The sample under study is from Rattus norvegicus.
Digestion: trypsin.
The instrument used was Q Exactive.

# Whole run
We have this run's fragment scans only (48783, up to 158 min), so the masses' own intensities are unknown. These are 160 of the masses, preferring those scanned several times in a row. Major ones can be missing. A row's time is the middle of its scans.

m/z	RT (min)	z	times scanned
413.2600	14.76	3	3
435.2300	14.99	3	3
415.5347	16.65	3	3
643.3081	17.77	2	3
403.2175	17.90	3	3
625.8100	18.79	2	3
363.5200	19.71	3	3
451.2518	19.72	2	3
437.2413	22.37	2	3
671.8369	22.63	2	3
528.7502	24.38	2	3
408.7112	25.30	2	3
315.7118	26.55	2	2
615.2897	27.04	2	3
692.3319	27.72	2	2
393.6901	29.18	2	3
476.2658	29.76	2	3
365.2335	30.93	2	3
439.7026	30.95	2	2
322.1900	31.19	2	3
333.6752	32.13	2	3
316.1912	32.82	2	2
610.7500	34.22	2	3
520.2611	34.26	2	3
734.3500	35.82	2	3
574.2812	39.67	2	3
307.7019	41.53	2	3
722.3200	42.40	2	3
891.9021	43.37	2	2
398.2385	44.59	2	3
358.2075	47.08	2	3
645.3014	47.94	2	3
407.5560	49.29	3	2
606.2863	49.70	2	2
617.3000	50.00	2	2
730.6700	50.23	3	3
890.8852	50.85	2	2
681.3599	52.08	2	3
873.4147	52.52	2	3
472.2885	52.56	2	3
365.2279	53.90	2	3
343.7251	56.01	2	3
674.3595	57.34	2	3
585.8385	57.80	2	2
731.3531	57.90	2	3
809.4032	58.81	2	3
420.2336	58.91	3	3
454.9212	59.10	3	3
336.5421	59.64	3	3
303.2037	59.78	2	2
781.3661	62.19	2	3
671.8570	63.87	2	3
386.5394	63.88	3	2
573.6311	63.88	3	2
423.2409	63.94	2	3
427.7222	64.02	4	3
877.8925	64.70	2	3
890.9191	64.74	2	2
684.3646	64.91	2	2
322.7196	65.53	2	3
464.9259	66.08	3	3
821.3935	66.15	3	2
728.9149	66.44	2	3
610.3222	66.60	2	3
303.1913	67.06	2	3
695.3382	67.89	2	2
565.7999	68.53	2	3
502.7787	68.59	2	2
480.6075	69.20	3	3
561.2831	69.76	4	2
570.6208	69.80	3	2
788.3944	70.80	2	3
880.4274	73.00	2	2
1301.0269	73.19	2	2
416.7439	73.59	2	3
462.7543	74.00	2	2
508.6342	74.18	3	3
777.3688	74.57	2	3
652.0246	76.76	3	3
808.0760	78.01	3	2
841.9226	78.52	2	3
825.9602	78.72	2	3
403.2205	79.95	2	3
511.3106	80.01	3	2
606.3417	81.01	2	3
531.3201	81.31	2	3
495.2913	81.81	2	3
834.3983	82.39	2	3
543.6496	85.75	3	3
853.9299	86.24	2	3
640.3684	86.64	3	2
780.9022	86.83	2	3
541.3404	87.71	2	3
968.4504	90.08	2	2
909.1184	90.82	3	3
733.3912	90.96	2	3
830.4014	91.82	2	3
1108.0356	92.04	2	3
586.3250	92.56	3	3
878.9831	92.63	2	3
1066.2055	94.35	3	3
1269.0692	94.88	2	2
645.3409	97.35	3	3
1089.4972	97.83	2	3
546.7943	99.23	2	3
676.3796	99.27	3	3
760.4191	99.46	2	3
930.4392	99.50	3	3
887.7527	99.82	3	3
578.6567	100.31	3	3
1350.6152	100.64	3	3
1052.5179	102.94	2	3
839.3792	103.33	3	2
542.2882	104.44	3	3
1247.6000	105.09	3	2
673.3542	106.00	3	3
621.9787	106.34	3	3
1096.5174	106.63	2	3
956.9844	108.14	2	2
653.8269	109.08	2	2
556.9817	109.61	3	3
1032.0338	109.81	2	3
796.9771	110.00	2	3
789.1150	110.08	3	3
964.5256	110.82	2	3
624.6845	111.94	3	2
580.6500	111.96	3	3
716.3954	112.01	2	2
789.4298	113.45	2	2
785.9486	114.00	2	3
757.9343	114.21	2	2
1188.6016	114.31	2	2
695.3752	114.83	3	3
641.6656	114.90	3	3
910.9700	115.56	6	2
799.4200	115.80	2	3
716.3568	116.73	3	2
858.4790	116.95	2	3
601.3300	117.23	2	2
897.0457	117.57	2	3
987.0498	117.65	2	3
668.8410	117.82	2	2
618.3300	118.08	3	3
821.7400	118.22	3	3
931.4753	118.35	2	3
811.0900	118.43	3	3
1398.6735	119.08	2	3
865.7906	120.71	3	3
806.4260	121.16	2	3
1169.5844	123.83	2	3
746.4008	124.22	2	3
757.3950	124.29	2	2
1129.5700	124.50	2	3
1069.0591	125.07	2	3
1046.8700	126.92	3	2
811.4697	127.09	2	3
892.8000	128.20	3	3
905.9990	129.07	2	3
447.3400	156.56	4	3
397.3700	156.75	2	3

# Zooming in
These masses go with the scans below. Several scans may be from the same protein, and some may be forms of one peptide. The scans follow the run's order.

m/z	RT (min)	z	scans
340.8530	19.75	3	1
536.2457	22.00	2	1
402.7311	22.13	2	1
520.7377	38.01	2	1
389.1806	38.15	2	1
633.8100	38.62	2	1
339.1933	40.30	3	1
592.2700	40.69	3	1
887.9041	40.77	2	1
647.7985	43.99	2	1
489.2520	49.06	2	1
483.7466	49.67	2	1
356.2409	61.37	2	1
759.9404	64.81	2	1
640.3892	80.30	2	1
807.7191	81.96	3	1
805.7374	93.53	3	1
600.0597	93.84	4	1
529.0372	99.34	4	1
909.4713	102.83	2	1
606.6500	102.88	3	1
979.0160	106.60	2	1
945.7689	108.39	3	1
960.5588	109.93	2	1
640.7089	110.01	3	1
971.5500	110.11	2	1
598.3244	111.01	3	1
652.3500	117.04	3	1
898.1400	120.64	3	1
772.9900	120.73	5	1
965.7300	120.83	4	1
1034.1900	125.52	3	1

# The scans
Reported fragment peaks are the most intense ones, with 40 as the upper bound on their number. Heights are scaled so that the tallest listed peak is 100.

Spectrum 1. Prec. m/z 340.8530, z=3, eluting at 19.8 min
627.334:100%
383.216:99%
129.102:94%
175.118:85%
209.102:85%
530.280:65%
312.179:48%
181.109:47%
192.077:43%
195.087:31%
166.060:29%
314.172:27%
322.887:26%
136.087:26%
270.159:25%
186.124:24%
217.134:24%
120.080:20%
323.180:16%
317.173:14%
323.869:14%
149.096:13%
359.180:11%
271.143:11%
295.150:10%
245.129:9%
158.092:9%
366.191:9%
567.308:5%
Fragment ions: {"immonium F": 120.080, "y1-NH3+": 158.092, "y1+": 175.118, "a2+": 181.109, "internal GK": 186.124, "internal HG": 195.087, "b2+": 209.102, "internal PF-CO": 217.134, "internal PF": 245.129, "y2-NH3+": 295.150, "y2+": 312.179, "y5++": 314.172, "y8+++": 317.173, "internal HGK": 323.180, "y3-NH3+": 366.191, "y3+": 383.216, "y4+": 530.280, "y5+": 627.334}
Top hit: AHGKPFAHR, 0.99
From: Delta-1-pyrroline-5-carboxylate synthase (Aldh18a1, A0A8I6AAN3)

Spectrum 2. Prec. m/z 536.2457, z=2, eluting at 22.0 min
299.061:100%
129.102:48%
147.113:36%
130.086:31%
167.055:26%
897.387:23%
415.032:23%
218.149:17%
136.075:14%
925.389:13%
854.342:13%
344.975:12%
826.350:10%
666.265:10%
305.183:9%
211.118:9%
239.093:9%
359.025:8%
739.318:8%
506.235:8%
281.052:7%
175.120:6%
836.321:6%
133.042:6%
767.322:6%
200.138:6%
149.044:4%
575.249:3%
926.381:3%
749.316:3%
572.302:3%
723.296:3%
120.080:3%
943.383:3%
Fragment ions: {"y1-H2O+": 129.102, "y1-NH3+": 130.086, "immonium C(cam)": 133.042, "immonium Y": 136.075, "y1+": 147.113, "y2-H2O+": 200.138, "b2-NH3+": 211.118, "y2+": 218.149, "y3+": 305.183, "b4+": 506.235, "b5+": 666.265, "a6+": 739.318, "b6-H2O+": 749.316, "b6+": 767.322, "y7-H2O+": 826.350, "b7-H2O+": 836.321, "b7+": 854.342, "a8+": 897.387, "b8+": 925.389}
Top hit: ARDYC(cam)TSAK, 0.99
From: COP9 signalosome complex subunit 1 (Gps1, P97834)

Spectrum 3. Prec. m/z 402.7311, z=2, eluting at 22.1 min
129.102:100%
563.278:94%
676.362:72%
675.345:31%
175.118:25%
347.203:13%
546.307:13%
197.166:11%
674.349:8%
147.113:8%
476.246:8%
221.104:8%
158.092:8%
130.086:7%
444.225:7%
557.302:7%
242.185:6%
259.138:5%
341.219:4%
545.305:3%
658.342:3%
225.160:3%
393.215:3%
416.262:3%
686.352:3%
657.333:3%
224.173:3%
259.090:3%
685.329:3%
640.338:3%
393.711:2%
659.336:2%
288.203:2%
Fragment ions: {"y1-NH3+": 158.092, "y1+": 175.118, "b2-H2O+": 224.173, "b2-NH3+": 225.160, "b2+": 242.185, "y2-NH3+": 259.138, "y3+": 347.203, "y4+": 476.246, "y5+": 563.278, "y6-NH3+": 659.336, "y6+": 676.362}
Top hit: KLSEATR, 0.99
From: COP9 signalosome complex subunit 1 (Gps1, P97834)

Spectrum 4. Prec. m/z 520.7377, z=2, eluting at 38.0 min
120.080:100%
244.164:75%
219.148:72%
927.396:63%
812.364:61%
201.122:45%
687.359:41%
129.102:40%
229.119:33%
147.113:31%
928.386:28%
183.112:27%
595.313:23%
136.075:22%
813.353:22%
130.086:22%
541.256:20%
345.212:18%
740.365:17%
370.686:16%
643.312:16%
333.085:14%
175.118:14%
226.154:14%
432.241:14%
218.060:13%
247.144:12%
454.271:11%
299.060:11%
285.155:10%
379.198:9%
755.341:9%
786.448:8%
Fragment ions: {"y1-H2O+": 129.102, "y1-NH3+": 130.086, "immonium Y": 136.075, "y1+": 147.113, "a2+": 201.122, "internal GC(cam)": 218.060, "y2-H2O+": 226.154, "b2+": 229.119, "y2+": 244.164, "internal DGC(cam)": 333.085, "y3+": 345.212, "y4+": 432.241, "y5+": 595.313, "y6+": 755.341, "y7+": 812.364, "y8+": 927.396}
Top hit: LDGC(cam)YSTPK, 0.99
From: Alpha-N-acetylgalactosaminidase (Naga, Q66H12)

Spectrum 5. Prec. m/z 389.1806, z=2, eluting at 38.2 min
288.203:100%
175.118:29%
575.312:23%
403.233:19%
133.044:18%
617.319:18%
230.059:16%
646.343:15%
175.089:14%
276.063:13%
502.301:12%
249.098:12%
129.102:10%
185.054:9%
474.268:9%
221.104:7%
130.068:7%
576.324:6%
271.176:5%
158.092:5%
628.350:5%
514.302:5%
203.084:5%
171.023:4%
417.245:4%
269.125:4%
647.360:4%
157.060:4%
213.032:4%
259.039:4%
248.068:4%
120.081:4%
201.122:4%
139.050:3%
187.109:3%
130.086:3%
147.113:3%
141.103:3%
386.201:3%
Fragment ions: {"y1-NH3+": 158.092, "y1+": 175.118, "y2-NH3+": 271.176, "y2+": 288.203, "y3+": 417.245, "y4+": 474.268}
Top hit: MGDGELR, 0.95
From: LRRGT00197 (rCG_65847, F7F2Z6)

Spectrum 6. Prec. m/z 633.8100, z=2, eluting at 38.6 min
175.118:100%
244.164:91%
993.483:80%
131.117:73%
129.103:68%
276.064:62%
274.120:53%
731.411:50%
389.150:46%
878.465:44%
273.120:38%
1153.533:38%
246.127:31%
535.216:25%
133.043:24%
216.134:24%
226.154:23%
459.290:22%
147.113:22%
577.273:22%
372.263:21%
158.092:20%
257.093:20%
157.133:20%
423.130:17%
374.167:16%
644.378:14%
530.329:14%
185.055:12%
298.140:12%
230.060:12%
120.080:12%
Fragment ions: {"immonium F": 120.080, "y1-H2O+": 129.103, "immonium C(cam)": 133.043, "y1+": 147.113, "internal SK": 216.134, "y2-H2O+": 226.154, "y2+": 244.164, "a2+": 246.127, "internal SNA": 273.120, "b2+": 274.120, "internal C(cam)D": 276.064, "y3+": 372.263, "b3+": 389.150, "y4+": 459.290, "y5+": 530.329, "y10++": 577.273, "y6+": 644.378, "y7+": 731.411, "y8+": 878.465, "y9+": 993.483, "y10+": 1153.533}
Top hit: IC(cam)DFSNASKPK, 0.99
From: Peroxisomal multifunctional enzyme type 2 (Hsd17b4, P97852)

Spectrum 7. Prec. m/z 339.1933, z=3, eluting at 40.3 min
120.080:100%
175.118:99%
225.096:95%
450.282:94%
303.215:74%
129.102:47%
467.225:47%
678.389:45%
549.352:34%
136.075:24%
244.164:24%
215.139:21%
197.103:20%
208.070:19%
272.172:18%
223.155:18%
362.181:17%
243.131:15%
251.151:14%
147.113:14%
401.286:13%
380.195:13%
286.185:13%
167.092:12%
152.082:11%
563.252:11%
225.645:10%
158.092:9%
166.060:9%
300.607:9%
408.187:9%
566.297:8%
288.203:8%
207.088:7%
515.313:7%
Fragment ions: {"immonium F": 120.080, "y1-NH3+": 158.092, "y1+": 175.118, "a2+": 197.103, "b2-H2O+": 207.088, "internal HI-CO": 223.155, "b2+": 225.096, "y3++": 225.645, "internal HI": 251.151, "y2-NH3+": 286.185, "y2+": 303.215, "internal HIE-H2O": 362.181, "internal HIE": 380.195, "y3+": 450.282, "b4+": 467.225, "y4+": 549.352, "b5+": 566.297, "y5+": 678.389}
Top hit: SHIEVFKR, 0.99
From: Alpha-N-acetylgalactosaminidase (Naga, Q66H12)

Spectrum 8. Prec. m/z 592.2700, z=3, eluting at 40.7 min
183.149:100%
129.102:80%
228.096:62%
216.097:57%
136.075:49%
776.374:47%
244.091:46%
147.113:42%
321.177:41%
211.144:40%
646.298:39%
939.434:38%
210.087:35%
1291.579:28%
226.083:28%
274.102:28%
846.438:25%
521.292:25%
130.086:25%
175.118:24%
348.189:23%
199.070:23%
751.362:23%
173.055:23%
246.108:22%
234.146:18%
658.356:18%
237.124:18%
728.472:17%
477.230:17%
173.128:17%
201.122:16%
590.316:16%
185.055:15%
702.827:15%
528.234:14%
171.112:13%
Fragment ions: {"y1-H2O+": 129.102, "y1-NH3+": 130.086, "y1+": 147.113, "b2+": 173.055, "y2+": 234.146, "a3+": 246.108, "b3+": 274.102, "y3+": 321.177, "y5+": 521.292, "internal PLSDD": 528.234, "y12++": 646.298, "y6+": 658.356, "y13++": 702.827, "y14++": 751.362, "y8+": 846.438, "y12+": 1291.579}
Top hit: DGTPLSDDQSTHTVSSK, 0.99
From: Inactive tyrosine-protein kinase 7 (Ptk7, A0A8I6ALM9)
Probably mixed in: NEYGELESNK/2 at m/z 591.76, with b2+ 244.091, y3+ 348.189, y4+ 477.230, y5+ 590.316, y7+ 776.374

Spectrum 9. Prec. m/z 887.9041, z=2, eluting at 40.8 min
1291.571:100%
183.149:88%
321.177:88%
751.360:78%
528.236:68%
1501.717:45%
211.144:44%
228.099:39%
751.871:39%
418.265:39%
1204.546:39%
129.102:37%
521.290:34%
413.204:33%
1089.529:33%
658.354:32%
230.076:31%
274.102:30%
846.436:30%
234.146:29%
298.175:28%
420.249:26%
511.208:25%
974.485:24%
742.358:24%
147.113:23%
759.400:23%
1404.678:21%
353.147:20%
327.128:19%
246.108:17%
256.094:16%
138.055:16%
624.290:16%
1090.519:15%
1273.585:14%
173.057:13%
Same neutral mass as scan 8, in a different charge state and at about the same time. Recurring here: that scan's y1+, y2+, y3+, y5+, y6+, y8+, y12+ and y14++.
Fragment ions: {"y1-H2O+": 129.102, "y1+": 147.113, "b2+": 173.057, "internal PL-CO": 183.149, "internal PL": 211.144, "y2+": 234.146, "a3+": 246.108, "b3-H2O+": 256.094, "b3+": 274.102, "internal PLS": 298.175, "y3+": 321.177, "b4-H2O+": 353.147, "internal PLSD": 413.204, "y4+": 420.249, "y5+": 521.290, "y6+": 658.354, "y7-NH3+": 742.358, "y14++": 751.360, "y7+": 759.400, "y8+": 846.436, "y9+": 974.485, "y10+": 1089.529, "y11+": 1204.546, "y12-H2O+": 1273.585, "y12+": 1291.571, "y13+": 1404.678, "y14+": 1501.717}
Top hit: DGTPLSDDQSTHTVSSK, 0.99
From: Inactive tyrosine-protein kinase 7 (Ptk7, A0A8I6ALM9)

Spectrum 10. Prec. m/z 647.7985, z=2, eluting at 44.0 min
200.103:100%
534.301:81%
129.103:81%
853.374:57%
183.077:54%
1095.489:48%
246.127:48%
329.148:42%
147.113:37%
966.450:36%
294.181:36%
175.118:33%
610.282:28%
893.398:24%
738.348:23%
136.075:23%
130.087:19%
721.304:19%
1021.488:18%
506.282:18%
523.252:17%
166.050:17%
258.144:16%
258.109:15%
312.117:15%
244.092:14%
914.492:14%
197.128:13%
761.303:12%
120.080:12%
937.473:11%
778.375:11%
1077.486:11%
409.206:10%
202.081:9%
Fragment ions: {"immonium F": 120.080, "y1-H2O+": 129.103, "y1-NH3+": 130.087, "y1+": 147.113, "b2-NH3+": 183.077, "b2+": 200.103, "internal SN": 202.081, "internal DQ": 244.092, "internal QE": 258.109, "y2+": 294.181, "b3-NH3+": 312.117, "b3+": 329.148, "y3+": 409.206, "y4+": 523.252, "y5+": 610.282, "y6-NH3+": 721.304, "y6+": 738.348, "y7+": 853.374, "y8+": 966.450, "y9-H2O+": 1077.486, "y9+": 1095.489}
Top hit: AQEIDQSNDFK, 0.99
From: Isovaleryl-CoA dehydrogenase, mitochondrial (Ivd, P12007)

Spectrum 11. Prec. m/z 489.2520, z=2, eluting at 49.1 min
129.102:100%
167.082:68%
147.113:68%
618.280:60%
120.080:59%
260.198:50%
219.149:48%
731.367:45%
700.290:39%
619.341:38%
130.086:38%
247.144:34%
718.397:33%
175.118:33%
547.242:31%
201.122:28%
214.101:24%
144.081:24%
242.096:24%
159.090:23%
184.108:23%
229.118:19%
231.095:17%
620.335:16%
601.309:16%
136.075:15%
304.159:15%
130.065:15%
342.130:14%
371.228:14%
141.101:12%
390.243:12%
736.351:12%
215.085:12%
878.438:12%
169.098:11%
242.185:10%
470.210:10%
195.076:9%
Fragment ions: {"immonium F": 120.080, "y1+": 175.118, "a2+": 219.149, "b2+": 247.144, "y2+": 304.159, "y5+": 547.242, "y6+": 618.280, "y7+": 731.367, "y8+": 878.438}
Top hit: VFIAGGEER, 0.90
From: Inactive tyrosine-protein kinase 7 (Ptk7, A0A8I6ALM9)

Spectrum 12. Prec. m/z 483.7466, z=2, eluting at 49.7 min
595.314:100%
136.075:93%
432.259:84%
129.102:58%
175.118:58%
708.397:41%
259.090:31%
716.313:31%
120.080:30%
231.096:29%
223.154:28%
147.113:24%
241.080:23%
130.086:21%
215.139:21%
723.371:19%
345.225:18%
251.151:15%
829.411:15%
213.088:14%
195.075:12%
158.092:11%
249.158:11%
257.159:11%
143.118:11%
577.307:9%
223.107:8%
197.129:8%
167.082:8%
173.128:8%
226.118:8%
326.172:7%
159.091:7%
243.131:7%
Fragment ions: {"immonium Y": 136.075, "y1-NH3+": 158.092, "y1+": 175.118, "internal EI-CO": 215.139, "a2+": 231.096, "b2-H2O+": 241.080, "internal EI": 243.131, "y2-NH3+": 257.159, "b2+": 259.090, "y3+": 345.225, "y4+": 432.259, "y5-H2O+": 577.307, "y5+": 595.314, "y6+": 708.397}
Top hit: EEIYSAVR, 0.99
From: Estradiol 17-beta-dehydrogenase 11 (Hsd17b11, Q6AYS8)

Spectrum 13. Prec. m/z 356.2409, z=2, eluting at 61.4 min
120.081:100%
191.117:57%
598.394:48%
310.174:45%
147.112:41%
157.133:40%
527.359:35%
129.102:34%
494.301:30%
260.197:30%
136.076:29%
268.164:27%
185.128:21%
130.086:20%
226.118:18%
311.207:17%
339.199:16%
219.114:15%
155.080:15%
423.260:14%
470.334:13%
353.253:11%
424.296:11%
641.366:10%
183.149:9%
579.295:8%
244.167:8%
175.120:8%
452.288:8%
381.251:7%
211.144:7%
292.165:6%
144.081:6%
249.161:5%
Fragment ions: {"y1-H2O+": 129.102, "y1-NH3+": 130.086, "y1+": 147.112, "a2+": 157.133, "b2+": 185.128, "internal AGP": 226.118, "y2+": 260.197, "internal GPL": 268.164, "a4+": 311.207, "b4+": 339.199, "internal GPLL": 381.251, "a5+": 424.296, "b5+": 452.288, "y4+": 470.334, "y5+": 527.359, "y6+": 598.394}
Top hit: LAGPLLK, 0.99
From: Delta-1-pyrroline-5-carboxylate synthase (Aldh18a1, A0A8I6AAN3)

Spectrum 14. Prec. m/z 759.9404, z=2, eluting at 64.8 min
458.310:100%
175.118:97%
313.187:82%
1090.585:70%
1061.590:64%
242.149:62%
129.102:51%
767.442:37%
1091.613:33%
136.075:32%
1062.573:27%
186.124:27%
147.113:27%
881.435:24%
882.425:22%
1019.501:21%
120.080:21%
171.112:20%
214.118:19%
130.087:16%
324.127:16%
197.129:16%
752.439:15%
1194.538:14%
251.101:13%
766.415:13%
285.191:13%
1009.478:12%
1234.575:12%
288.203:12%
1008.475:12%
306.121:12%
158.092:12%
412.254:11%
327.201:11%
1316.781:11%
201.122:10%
Fragment ions: {"y1-NH3+": 158.092, "internal AV": 171.112, "y1+": 175.118, "internal VP": 197.129, "b3+": 242.149, "a4+": 285.191, "y2+": 288.203, "b4+": 313.187, "b5+": 412.254, "y4+": 458.310, "b8+": 752.439, "y7+": 767.442, "b11+": 1061.590, "y10-NH3+": 1090.585}
Top hit: AAVAVPSRPPDAVLR, 0.99
From: Peroxisomal multifunctional enzyme type 2 (Hsd17b4, P97852)

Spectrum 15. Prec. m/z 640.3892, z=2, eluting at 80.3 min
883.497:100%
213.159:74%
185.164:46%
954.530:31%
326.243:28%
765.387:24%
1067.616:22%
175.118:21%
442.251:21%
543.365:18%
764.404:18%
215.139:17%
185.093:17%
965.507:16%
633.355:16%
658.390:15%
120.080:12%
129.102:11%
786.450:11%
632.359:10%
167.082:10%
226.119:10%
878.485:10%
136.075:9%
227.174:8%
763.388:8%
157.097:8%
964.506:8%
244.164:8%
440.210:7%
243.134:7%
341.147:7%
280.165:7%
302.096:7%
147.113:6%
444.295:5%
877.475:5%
Fragment ions: {"y1+": 175.118, "a2+": 185.164, "b2+": 213.159, "internal PQ": 226.119, "internal LL": 227.174, "b3+": 326.243, "internal PQD": 341.147, "internal PQDV": 440.210, "y8++": 442.251, "y4+": 444.295, "y5+": 543.365, "y6+": 658.390, "y7+": 786.450, "y8+": 883.497, "y9+": 954.530, "y10+": 1067.616}
Top hit: VLLAPQDVVVAR, 0.99
From: Inactive tyrosine-protein kinase 7 (Ptk7, A0A8I6ALM9)

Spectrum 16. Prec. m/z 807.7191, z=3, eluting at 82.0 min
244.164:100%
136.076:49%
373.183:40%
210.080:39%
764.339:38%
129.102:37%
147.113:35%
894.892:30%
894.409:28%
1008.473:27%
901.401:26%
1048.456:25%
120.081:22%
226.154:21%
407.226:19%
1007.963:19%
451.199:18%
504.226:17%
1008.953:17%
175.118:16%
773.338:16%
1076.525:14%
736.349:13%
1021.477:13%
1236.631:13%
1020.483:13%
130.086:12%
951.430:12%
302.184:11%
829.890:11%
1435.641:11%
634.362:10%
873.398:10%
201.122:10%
Fragment ions: {"immonium F": 120.081, "y1-H2O+": 129.102, "y1-NH3+": 130.086, "immonium Y": 136.076, "y1+": 147.113, "internal SL": 201.122, "y2-H2O+": 226.154, "y2+": 244.164, "b3+": 373.183, "y3+": 407.226, "b7++": 451.199, "b4+": 504.226, "y5+": 634.362, "a6+": 736.349, "b6+": 764.339, "b12++": 773.338, "b13++": 829.890, "a7+": 873.398, "b14++": 894.409, "b7+": 901.401, "b16++": 1007.963, "b16++ iso1": 1008.473, "b8+": 1048.456, "y10+": 1236.631}
Top hit: RTDMPYHFHC(cam)SLLELNYPK, 0.99
From: Alpha-N-acetylgalactosaminidase (Naga, Q66H12)

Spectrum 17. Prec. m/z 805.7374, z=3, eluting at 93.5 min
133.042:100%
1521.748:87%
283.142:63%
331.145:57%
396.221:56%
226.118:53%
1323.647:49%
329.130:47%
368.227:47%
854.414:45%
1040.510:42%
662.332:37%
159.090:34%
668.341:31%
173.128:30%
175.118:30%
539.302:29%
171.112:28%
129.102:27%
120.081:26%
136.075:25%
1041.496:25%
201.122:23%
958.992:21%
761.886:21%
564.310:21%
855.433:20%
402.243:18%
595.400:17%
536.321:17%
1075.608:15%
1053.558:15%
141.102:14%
Fragment ions: {"immonium C(cam)": 133.042, "immonium W": 159.090, "b2+": 171.112, "y1+": 175.118, "internal PQ": 226.118, "b3+": 331.145, "internal PQGL": 396.221, "y4+": 402.243, "y5+": 539.302, "internal PAPQGL": 564.310, "y11++": 662.332, "y6+": 668.341, "y7+": 854.414, "y17++": 958.992, "y8+": 1040.510, "y11+": 1323.647, "y13+": 1521.748}
Top hit: VAC(cam)PAPQGLPTPSVWWEHAGVR, 0.99
From: Inactive tyrosine-protein kinase 7 (Ptk7, A0A8I6ALM9)

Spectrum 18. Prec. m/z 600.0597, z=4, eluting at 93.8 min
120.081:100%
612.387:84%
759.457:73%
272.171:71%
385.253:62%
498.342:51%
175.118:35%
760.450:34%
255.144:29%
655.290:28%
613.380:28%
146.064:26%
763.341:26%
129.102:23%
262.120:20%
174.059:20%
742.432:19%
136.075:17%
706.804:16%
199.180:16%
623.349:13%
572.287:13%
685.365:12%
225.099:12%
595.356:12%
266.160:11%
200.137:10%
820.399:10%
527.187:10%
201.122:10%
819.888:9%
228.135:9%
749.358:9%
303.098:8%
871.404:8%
Fragment ions: {"immonium F": 120.081, "a1+": 146.064, "b1+": 174.059, "y1+": 175.118, "internal NI-CO": 200.137, "internal SH": 225.099, "internal NI": 228.135, "y2-NH3+": 255.144, "internal FN": 262.120, "internal HK": 266.160, "y2+": 272.171, "b2+": 303.098, "y3+": 385.253, "y4+": 498.342, "b4+": 527.187, "y5-NH3+": 595.356, "y5+": 612.387, "b5+": 655.290, "b12++": 706.804, "y6-NH3+": 742.432, "y6+": 759.457, "b13++": 763.341, "b14++": 819.888}
Top hit: (ac)-MESHKPSTNKDDLIFNIIPR, 0.99
From: Transmembrane protein 126A (Tmem126a, Q5HZA9)

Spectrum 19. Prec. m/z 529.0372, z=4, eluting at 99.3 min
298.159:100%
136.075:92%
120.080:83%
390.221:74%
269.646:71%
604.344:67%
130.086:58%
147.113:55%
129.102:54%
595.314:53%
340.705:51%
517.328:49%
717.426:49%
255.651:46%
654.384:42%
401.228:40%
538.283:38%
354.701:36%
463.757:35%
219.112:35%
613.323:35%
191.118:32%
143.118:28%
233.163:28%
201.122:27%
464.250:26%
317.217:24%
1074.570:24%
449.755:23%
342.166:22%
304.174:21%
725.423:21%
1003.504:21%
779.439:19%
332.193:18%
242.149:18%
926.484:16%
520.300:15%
Fragment ions: {"immonium F": 120.080, "y1-H2O+": 129.102, "y1-NH3+": 130.086, "immonium Y": 136.075, "y1+": 147.113, "internal AF-CO": 191.118, "b3++": 201.122, "internal AF": 219.112, "internal GIA": 242.149, "b4++": 269.646, "b5++": 298.159, "b2+": 304.174, "y3+": 317.217, "internal IAF": 332.193, "b6++": 354.701, "b7++": 390.221, "b3+": 401.228, "b8++": 463.757, "y5+": 517.328, "b9++": 520.300, "b4+": 538.283, "b5+": 595.314, "b11++": 613.323, "y6+": 654.384, "y7+": 725.423, "b7+": 779.439, "b8+": 926.484, "y9+": 1003.504, "y10+": 1074.570}
Top hit: RFPHGIAFLADYAHSLGLK, 0.99
From: Alpha-N-acetylgalactosaminidase (Naga, Q66H12)

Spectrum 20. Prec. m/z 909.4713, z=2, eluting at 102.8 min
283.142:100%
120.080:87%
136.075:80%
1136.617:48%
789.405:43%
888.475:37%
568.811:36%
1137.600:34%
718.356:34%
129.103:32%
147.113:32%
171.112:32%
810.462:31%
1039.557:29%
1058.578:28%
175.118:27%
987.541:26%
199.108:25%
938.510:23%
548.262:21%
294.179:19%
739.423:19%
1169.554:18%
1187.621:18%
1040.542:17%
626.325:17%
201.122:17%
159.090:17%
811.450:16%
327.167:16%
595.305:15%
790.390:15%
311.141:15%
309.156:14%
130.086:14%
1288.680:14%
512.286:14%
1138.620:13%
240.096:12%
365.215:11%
Fragment ions: {"y1+": 175.118, "a2+": 201.122, "y5+": 548.262, "y8+": 789.405, "y9+": 888.475, "y10+": 987.541, "y11+": 1058.578, "y12+": 1187.621, "y13+": 1288.680}
Top hit: LDLSTTEAVVAGIAAAC(cam)R, 0.99
From: Trifunctional purine biosynthetic protein adenosine-3 (Gart, A6JLG8)

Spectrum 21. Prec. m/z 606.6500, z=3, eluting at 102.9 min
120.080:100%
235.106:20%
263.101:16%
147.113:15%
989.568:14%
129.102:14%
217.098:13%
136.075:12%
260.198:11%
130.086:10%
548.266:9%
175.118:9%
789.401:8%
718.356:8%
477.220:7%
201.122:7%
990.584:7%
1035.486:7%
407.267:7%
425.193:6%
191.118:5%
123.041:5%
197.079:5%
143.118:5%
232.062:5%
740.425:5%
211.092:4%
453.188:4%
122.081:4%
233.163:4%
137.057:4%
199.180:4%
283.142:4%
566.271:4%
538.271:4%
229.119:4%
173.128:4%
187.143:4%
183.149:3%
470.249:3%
The same neutral mass as scan 20, in a different charge state and at about the same time. Shared peaks include that scan's y1+, y5+ and y8+.
Fragment ions: {"y1+": 175.118, "a2+": 201.122, "b2+": 229.119, "y4+": 477.220, "y5+": 548.266, "y7+": 718.356, "y8+": 789.401}
Top hit: LDLSTTEAVVAGIAAAC(cam)R, 0.90
From: Trifunctional purine biosynthetic protein adenosine-3 (Gart, A6JLG8)

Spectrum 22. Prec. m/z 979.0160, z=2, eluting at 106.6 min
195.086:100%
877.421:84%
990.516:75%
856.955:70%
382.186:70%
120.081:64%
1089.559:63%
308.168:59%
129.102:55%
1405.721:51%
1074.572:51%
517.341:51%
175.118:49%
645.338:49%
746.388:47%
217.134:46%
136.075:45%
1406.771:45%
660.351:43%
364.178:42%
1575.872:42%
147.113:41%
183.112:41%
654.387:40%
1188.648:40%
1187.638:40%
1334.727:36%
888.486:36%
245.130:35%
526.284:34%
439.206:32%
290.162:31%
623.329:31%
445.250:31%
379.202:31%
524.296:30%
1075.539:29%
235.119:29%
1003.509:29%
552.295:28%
Against scan 19, the neutral mass is about 156.10 Da lighter. Shared peaks include that scan's y1+, y5+, y6+, y9+ and y10+. Shifted by that mass: scan 19's b3+ to 245.130 (b2+ here), b4+ to 382.186 (b3+ here), b5+ to 439.206 (b4+ here), b7+ to 623.329 (b6+ here).
Fragment ions: {"immonium F": 120.081, "y1-H2O+": 129.102, "immonium Y": 136.075, "y1+": 147.113, "internal HG": 195.086, "a2+": 217.134, "internal PH": 235.119, "b2+": 245.130, "b3-H2O+": 364.178, "b3+": 382.186, "b4+": 439.206, "y5+": 517.341, "a5+": 524.296, "b5+": 552.295, "b6+": 623.329, "y6+": 654.387, "y16++": 856.955, "y8+": 888.486, "y9+": 1003.509, "y10+": 1074.572, "y11+": 1187.638, "y11+ iso1": 1188.648, "y12+": 1334.727, "y13+": 1405.721, "y15+": 1575.872}
Top hit: FPHGIAFLADYAHSLGLK, 0.99
From: Alpha-N-acetylgalactosaminidase (Naga, Q66H12)

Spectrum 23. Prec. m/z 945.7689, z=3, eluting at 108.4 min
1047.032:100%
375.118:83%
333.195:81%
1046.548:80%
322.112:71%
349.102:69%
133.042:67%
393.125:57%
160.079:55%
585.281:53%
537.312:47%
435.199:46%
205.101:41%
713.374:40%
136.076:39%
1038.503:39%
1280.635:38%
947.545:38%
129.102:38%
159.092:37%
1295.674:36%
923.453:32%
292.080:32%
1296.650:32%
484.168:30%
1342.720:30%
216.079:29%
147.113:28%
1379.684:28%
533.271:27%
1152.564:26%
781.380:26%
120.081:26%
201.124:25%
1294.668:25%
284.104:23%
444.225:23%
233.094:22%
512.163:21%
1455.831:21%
Fragment ions: {"immonium F": 120.081, "y1-H2O+": 129.102, "immonium C(cam)": 133.042, "immonium Y": 136.076, "y1+": 147.113, "immonium W": 159.092, "a2+": 205.101, "b2+": 233.094, "internal C(cam)M": 292.080, "y2+": 333.195, "internal C(cam)MG": 349.102, "b3-H2O+": 375.118, "b3+": 393.125, "y3-H2O+": 444.225, "internal C(cam)MGY": 512.163, "y4+": 533.271, "y6+": 781.380, "y8+": 923.453, "y9+": 1038.503, "y19++": 1046.548, "y11+": 1280.635, "y12+": 1379.684}
Top hit: MTC(cam)MGYPGTTLDKVELDAATFAEWK, 0.90
From: Alpha-N-acetylgalactosaminidase (Naga, Q66H12)

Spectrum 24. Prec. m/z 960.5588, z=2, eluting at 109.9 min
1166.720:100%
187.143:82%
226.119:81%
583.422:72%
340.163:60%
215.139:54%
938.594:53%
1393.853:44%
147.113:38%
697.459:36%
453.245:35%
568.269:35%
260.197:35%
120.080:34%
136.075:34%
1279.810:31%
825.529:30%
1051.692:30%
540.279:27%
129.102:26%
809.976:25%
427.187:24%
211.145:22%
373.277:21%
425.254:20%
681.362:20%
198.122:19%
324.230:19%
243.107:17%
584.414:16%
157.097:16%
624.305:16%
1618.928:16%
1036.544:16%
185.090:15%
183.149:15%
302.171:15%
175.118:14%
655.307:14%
Fragment ions: {"y1-H2O+": 129.102, "y1+": 147.113, "internal SP-CO": 157.097, "internal PL-CO": 183.149, "internal SP": 185.090, "a2+": 187.143, "internal PQ-CO": 198.122, "internal PL": 211.145, "b2+": 215.139, "internal PQ": 226.119, "internal QN": 243.107, "y2+": 260.197, "b3+": 302.171, "internal PLL": 324.230, "internal PQN": 340.163, "y3+": 373.277, "internal PQNI": 453.245, "internal PQNID": 568.269, "y5+": 583.422, "b6-NH3+": 624.305, "y6+": 697.459, "y14++": 809.976, "y7+": 825.529, "y8+": 938.594, "y9+": 1051.692, "y10+": 1166.720, "y11+": 1279.810, "y12+": 1393.853, "y14+": 1618.928}
Top hit: TISPQNIDILQNPLLIK, 0.99
From: Alpha-N-acetylgalactosaminidase (Naga, Q66H12)

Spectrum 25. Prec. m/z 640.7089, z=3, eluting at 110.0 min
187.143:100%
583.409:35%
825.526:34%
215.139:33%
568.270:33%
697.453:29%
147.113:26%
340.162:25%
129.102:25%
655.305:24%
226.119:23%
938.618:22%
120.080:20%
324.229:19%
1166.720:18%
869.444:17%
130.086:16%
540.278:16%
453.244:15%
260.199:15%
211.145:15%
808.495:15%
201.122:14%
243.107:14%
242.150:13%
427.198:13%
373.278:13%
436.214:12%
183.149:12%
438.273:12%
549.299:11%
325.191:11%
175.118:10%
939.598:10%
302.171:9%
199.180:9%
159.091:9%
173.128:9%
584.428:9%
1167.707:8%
Same neutral mass as scan 24, in a different charge state and at about the same time. The peaks in common include that scan's b3+, y1+, y2+, y3+, y5+, y6+, y7+ and y10+.
Fragment ions: {"y1-H2O+": 129.102, "y1-NH3+": 130.086, "y1+": 147.113, "internal IS-CO": 173.128, "internal PL-CO": 183.149, "y3++": 187.143, "internal IS": 201.122, "internal PL": 211.145, "b2+": 215.139, "internal PQ": 226.119, "internal LQ": 242.150, "internal QN": 243.107, "y2+": 260.199, "b3+": 302.171, "internal PLL": 324.229, "internal PQN": 340.162, "y3+": 373.278, "internal NPLL": 438.273, "internal PQNI": 453.244, "internal PQNID": 568.270, "y5+": 583.409, "y6+": 697.453, "y7-NH3+": 808.495, "y7+": 825.526, "b8+": 869.444, "y8+": 938.618, "y10+": 1166.720}
Top hit: TISPQNIDILQNPLLIK, 0.99
From: Alpha-N-acetylgalactosaminidase (Naga, Q66H12)

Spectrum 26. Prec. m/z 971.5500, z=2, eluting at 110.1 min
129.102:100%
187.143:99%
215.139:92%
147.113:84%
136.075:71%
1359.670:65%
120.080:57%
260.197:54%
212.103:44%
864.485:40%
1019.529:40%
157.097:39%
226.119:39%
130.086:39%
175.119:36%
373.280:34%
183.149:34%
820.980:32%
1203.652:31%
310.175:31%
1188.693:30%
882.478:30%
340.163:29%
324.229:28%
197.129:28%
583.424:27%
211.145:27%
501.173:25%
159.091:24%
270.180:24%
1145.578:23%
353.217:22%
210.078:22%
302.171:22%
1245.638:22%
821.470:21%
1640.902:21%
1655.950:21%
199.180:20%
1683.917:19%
Against scan 25, this peptide measures about 21.98 Da heavier. The peaks in common include scan 25's b2+, b3+, y1+, y2+, y3+ and y5+. Shifted by that mass: scan 25's y10+ to 1188.693.
Fragment ions: {"y1-H2O+": 129.102, "y1-NH3+": 130.086, "y1+": 147.113, "internal PL-CO": 183.149, "a2+": 187.143, "b2-H2O+": 197.129, "internal PL": 211.145, "internal NP": 212.103, "b2+": 215.139, "internal PQ": 226.119, "y2+": 260.197, "b3+": 302.171, "internal PLL": 324.229, "internal PQN": 340.163, "y3+": 373.280, "y5+": 583.424, "y14++": 820.980, "y15++": 864.485, "y10+": 1188.693, "b11+": 1245.638, "b12+": 1359.670, "y14+": 1640.902}
Top hit: TISPQNIDILQNPLLIK plus a sodium ion in place of a proton (+21.982 Da), site not determined, 0.90
From: Alpha-N-acetylgalactosaminidase (Naga, Q66H12)

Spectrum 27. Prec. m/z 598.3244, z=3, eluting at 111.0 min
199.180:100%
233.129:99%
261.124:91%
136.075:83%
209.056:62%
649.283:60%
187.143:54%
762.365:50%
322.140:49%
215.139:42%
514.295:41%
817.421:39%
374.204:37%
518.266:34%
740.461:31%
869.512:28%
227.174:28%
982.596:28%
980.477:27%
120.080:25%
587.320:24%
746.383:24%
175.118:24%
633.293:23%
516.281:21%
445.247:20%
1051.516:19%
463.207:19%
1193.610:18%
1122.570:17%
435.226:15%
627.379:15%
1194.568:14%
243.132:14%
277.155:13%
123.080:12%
Fragment ions: {"immonium F": 120.080, "immonium Y": 136.075, "a2+": 199.180, "b2+": 227.174, "internal LPY": 374.204, "internal PYLAA": 516.281, "y4+": 518.266, "internal PYLAAA": 587.320, "y5+": 633.293, "y6+": 746.383, "y7+": 817.421, "y8+": 980.477, "y9+": 1051.516, "y10+": 1122.570, "y11+": 1193.610}
Top hit: LLPYLAAAYALDHFSK, 0.99
From: Peroxisomal acyl-coenzyme A oxidase 3 (Acox3, Q63448)
Probably mixed in: TLLELIPELR/2 at m/z 598.86, with y1+ 175.118, b2+ 215.139, y4+ 514.295, y5+ 627.379, y6+ 740.461, y8+ 982.596

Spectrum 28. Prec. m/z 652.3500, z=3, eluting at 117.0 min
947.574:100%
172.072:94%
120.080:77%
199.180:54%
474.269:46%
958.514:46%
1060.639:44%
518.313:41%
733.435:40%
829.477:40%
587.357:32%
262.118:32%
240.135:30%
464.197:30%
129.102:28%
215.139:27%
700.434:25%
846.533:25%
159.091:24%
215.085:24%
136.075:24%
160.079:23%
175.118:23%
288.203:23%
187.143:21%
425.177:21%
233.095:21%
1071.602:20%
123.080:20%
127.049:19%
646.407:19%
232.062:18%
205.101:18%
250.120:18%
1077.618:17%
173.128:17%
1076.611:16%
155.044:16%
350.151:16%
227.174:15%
Fragment ions: {"immonium F": 120.080, "immonium Y": 136.075, "b2-NH3+": 155.044, "immonium W": 159.091, "b2+": 172.072, "y1+": 175.118, "internal IT-CO": 187.143, "internal IT": 215.139, "internal FN": 262.118, "internal YW": 350.151, "internal NYW": 464.197, "y4+": 518.313, "y5+": 646.407, "y6+": 733.435, "y7-NH3+": 829.477, "y7+": 846.533, "y8+": 947.574, "y9+": 1060.639}
Top hit: GNIFNYWITISKPVFR, 0.90
From: Transmembrane protein 126A (Tmem126a, Q5HZA9)

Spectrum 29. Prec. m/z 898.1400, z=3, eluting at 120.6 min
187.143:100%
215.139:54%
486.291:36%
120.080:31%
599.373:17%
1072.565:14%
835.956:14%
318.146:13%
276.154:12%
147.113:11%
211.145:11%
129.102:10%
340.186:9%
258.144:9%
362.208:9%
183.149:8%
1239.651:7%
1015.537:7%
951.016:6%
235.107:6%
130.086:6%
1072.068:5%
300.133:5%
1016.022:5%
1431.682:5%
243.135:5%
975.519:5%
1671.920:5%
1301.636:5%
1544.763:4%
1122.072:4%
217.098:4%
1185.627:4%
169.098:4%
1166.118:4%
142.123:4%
Fragment ions: {"immonium F": 120.080, "y1-H2O+": 129.102, "y1-NH3+": 130.086, "y1+": 147.113, "internal PL-CO": 183.149, "a2+": 187.143, "internal PL": 211.145, "b2+": 215.139, "internal FS-H2O": 217.098, "internal FS": 235.107, "internal LE": 243.135, "y2-H2O+": 258.144, "y2+": 276.154, "internal PLE": 340.186, "b3+": 362.208, "y4+": 486.291, "y5+": 599.373, "y15++": 835.956, "y20++": 1122.072}
Top hit: TIFSTLENDPLFARPFGADLPLEK picked at isotope +1, 0.85
From: Peroxisomal acyl-coenzyme A oxidase 3 (Acox3, Q63448)

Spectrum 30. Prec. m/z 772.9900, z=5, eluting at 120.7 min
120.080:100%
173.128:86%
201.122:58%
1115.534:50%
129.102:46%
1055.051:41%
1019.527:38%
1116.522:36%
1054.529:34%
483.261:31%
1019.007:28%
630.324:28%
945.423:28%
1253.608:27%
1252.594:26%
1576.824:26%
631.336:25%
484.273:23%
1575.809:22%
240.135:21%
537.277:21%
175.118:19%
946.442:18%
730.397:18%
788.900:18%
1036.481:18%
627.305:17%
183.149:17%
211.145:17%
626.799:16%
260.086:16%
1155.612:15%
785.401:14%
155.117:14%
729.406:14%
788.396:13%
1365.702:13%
Fragment ions: {"immonium F": 120.080, "a2+": 173.128, "y1+": 175.118, "internal PL-CO": 183.149, "b2+": 201.122, "internal PL": 211.145, "b3-H2O+": 240.135, "internal SGD": 260.086, "y5+": 537.277, "y11++": 626.799, "y11++ iso1": 627.305, "y7+": 785.401, "y14++": 788.396, "y14++ iso1": 788.900, "y8+": 945.423, "y18++": 1019.007, "y19++": 1054.529, "y10+": 1115.534, "y11+": 1252.594, "y11+ iso1": 1253.608, "y14+": 1575.809, "y14+ iso1": 1576.824}
Top hit: LSGDSNPLHIDPSFASIAGFEKPILHGLC(cam)TFGFSAR picked at isotope +2, 0.80; alternatively LSGDSN(deam)PLHIDPSFASIAGFEKPILHGLC(cam)TFGFSAR picked at isotope +1, 0.10
From: Peroxisomal multifunctional enzyme type 2 (Hsd17b4, P97852)

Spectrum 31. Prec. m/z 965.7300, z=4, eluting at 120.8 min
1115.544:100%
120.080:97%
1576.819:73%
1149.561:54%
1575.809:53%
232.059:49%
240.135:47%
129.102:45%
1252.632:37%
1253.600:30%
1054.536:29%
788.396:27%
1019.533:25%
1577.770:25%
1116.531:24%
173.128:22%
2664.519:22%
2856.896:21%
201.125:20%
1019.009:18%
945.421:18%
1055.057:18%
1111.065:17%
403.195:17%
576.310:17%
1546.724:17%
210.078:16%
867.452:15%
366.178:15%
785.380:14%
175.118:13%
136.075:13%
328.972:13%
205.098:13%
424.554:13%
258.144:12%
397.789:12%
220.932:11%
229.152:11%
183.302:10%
Fragment ions: {"immonium F": 120.080, "a2+": 173.128, "y1+": 175.118, "b2+": 201.125, "internal GF": 205.098, "b3-H2O+": 240.135, "b3+": 258.144, "internal HID": 366.178, "internal PSFA": 403.195, "internal PLHID": 576.310, "y7+": 785.380, "y14++": 788.396, "y8+": 945.421, "y18++": 1019.009, "y19++": 1054.536, "y20++": 1111.065, "y10+": 1115.544, "b11+": 1149.561, "y14+": 1575.809, "y14+ iso1": 1576.819}
Top hit: LSGDSNPLHIDPSFASIAGFEKPILHGLC(cam)TFGFSAR picked at isotope +1, 0.85; alternatively LSGDSN(deam)PLHIDPSFASIAGFEKPILHGLC(cam)TFGFSAR, 0.05
From: Peroxisomal multifunctional enzyme type 2 (Hsd17b4, P97852)

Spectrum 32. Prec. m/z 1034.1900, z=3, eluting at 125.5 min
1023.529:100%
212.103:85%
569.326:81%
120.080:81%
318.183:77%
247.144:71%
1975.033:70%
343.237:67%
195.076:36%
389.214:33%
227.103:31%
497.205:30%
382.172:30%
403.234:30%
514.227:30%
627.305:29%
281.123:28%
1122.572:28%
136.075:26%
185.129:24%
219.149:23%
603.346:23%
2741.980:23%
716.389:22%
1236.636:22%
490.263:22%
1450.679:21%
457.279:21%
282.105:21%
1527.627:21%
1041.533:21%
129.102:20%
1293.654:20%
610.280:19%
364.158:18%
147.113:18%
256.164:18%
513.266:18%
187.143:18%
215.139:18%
Fragment ions: {"y1-H2O+": 129.102, "y1+": 147.113, "b2-NH3+": 195.076, "b2+": 212.103, "b3-H2O+": 281.123, "b3-NH3+": 282.105, "b4-H2O+": 382.172, "y3+": 389.214, "y4+": 490.263, "b5-NH3+": 497.205, "internal PSTNL": 513.266, "b5+": 514.227, "y5+": 603.346, "b6-NH3+": 610.280, "b6+": 627.305, "y9-H2O+": 1023.529}
Top hit: NPSTNLGPTLEPEEVVEHLMHGILTNQK picked at isotope +3, 0.90
From: Estradiol 17-beta-dehydrogenase 11 (Hsd17b11, Q6AYS8)

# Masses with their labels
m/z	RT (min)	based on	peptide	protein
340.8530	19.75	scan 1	AHGKPFAHR	Aldh18a1
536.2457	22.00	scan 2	ARDYC(cam)TSAK	Gps1
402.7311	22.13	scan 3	KLSEATR	Gps1
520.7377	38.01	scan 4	LDGC(cam)YSTPK	Naga
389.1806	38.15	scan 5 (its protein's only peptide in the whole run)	MGDGELR	LRRGT00197 (F7F2Z6) (rests on one peptide)
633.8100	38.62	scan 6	IC(cam)DFSNASKPK	Hsd17b4
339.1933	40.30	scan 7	SHIEVFKR	Naga
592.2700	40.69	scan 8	DGTPLSDDQSTHTVSSK	Ptk7
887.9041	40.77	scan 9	DGTPLSDDQSTHTVSSK	Ptk7
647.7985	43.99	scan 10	AQEIDQSNDFK	Ivd
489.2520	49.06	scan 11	VFIAGGEER	Ptk7
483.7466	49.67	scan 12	EEIYSAVR	Hsd17b11
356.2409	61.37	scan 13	LAGPLLK	Aldh18a1
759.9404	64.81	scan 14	AAVAVPSRPPDAVLR	Hsd17b4
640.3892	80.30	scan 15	VLLAPQDVVVAR	Ptk7
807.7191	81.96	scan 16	RTDMPYHFHC(cam)SLLELNYPK	Naga
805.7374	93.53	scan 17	VAC(cam)PAPQGLPTPSVWWEHAGVR	Ptk7
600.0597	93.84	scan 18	(ac)-MESHKPSTNKDDLIFNIIPR	Tmem126a
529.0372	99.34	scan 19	RFPHGIAFLADYAHSLGLK	Naga
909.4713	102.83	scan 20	LDLSTTEAVVAGIAAAC(cam)R	Gart
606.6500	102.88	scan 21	LDLSTTEAVVAGIAAAC(cam)R	Gart
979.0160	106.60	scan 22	FPHGIAFLADYAHSLGLK	Naga
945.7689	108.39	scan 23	MTC(cam)MGYPGTTLDKVELDAATFAEWK	Naga
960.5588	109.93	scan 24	TISPQNIDILQNPLLIK	Naga
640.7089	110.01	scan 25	TISPQNIDILQNPLLIK	Naga
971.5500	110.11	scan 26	TISPQNIDILQNPLLIK, carrying a sodium ion in place of a proton (+21.982 Da) at an undetermined site	Naga
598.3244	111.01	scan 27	LLPYLAAAYALDHFSK	Acox3
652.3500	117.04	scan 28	GNIFNYWITISKPVFR	Tmem126a
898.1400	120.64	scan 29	TIFSTLENDPLFARPFGADLPLEK picked at isotope +1	Acox3
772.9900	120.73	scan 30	LSGDSNPLHIDPSFASIAGFEKPILHGLC(cam)TFGFSAR picked at isotope +2 (uncertain)	Hsd17b4
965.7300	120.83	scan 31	LSGDSNPLHIDPSFASIAGFEKPILHGLC(cam)TFGFSAR picked at isotope +1	Hsd17b4
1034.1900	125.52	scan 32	NPSTNLGPTLEPEEVVEHLMHGILTNQK picked at isotope +3	Hsd17b11

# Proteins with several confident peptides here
- Scans 1 and 13: 2 peptides of Delta-1-pyrroline-5-carboxylate synthase (Aldh18a1, A0A8I6AAN3). These scans cover residues 56-64 and 418-424 of its 795 residues.
- Scans 2 and 3: 2 peptides of COP9 signalosome complex subunit 1 (Gps1, P97834). These scans cover residues 81-87 and 168-176 of its 471 residues.
- Scans 4, 7, 16, 19, 22, 23, 24, 25 and 26: 7 peptides of Alpha-N-acetylgalactosaminidase (Naga, Q66H12). These scans cover residues 97-115, 125-149, 155-163, 288-304, 322-329 and 344-362 of its 415 residues.
- Scans 6, 14, 30 and 31: 3 peptides of Peroxisomal multifunctional enzyme type 2 (Hsd17b4, P97852). These scans cover residues 276-286, 479-493 and 506-541 of its 735 residues.
- Scans 8, 9, 11, 15 and 17: 4 peptides of Inactive tyrosine-protein kinase 7 (Ptk7, A0A8I6ALM9). These scans cover residues 174-190, 236-247 and 341-371 of its 1079 residues.
- Scans 12 and 32: 2 peptides of Estradiol 17-beta-dehydrogenase 11 (Hsd17b11, Q6AYS8). These scans cover residues 98-105 and 228-255 of its 298 residues.
- Scans 18 and 28: 2 peptides of Transmembrane protein 126A (Tmem126a, Q5HZA9). These scans cover residues 1-20 and 143-158 of its 196 residues.
- Scans 27 and 29: 2 peptides of Peroxisomal acyl-coenzyme A oxidase 3 (Acox3, Q63448). These scans cover residues 50-73 and 356-371 of its 700 residues.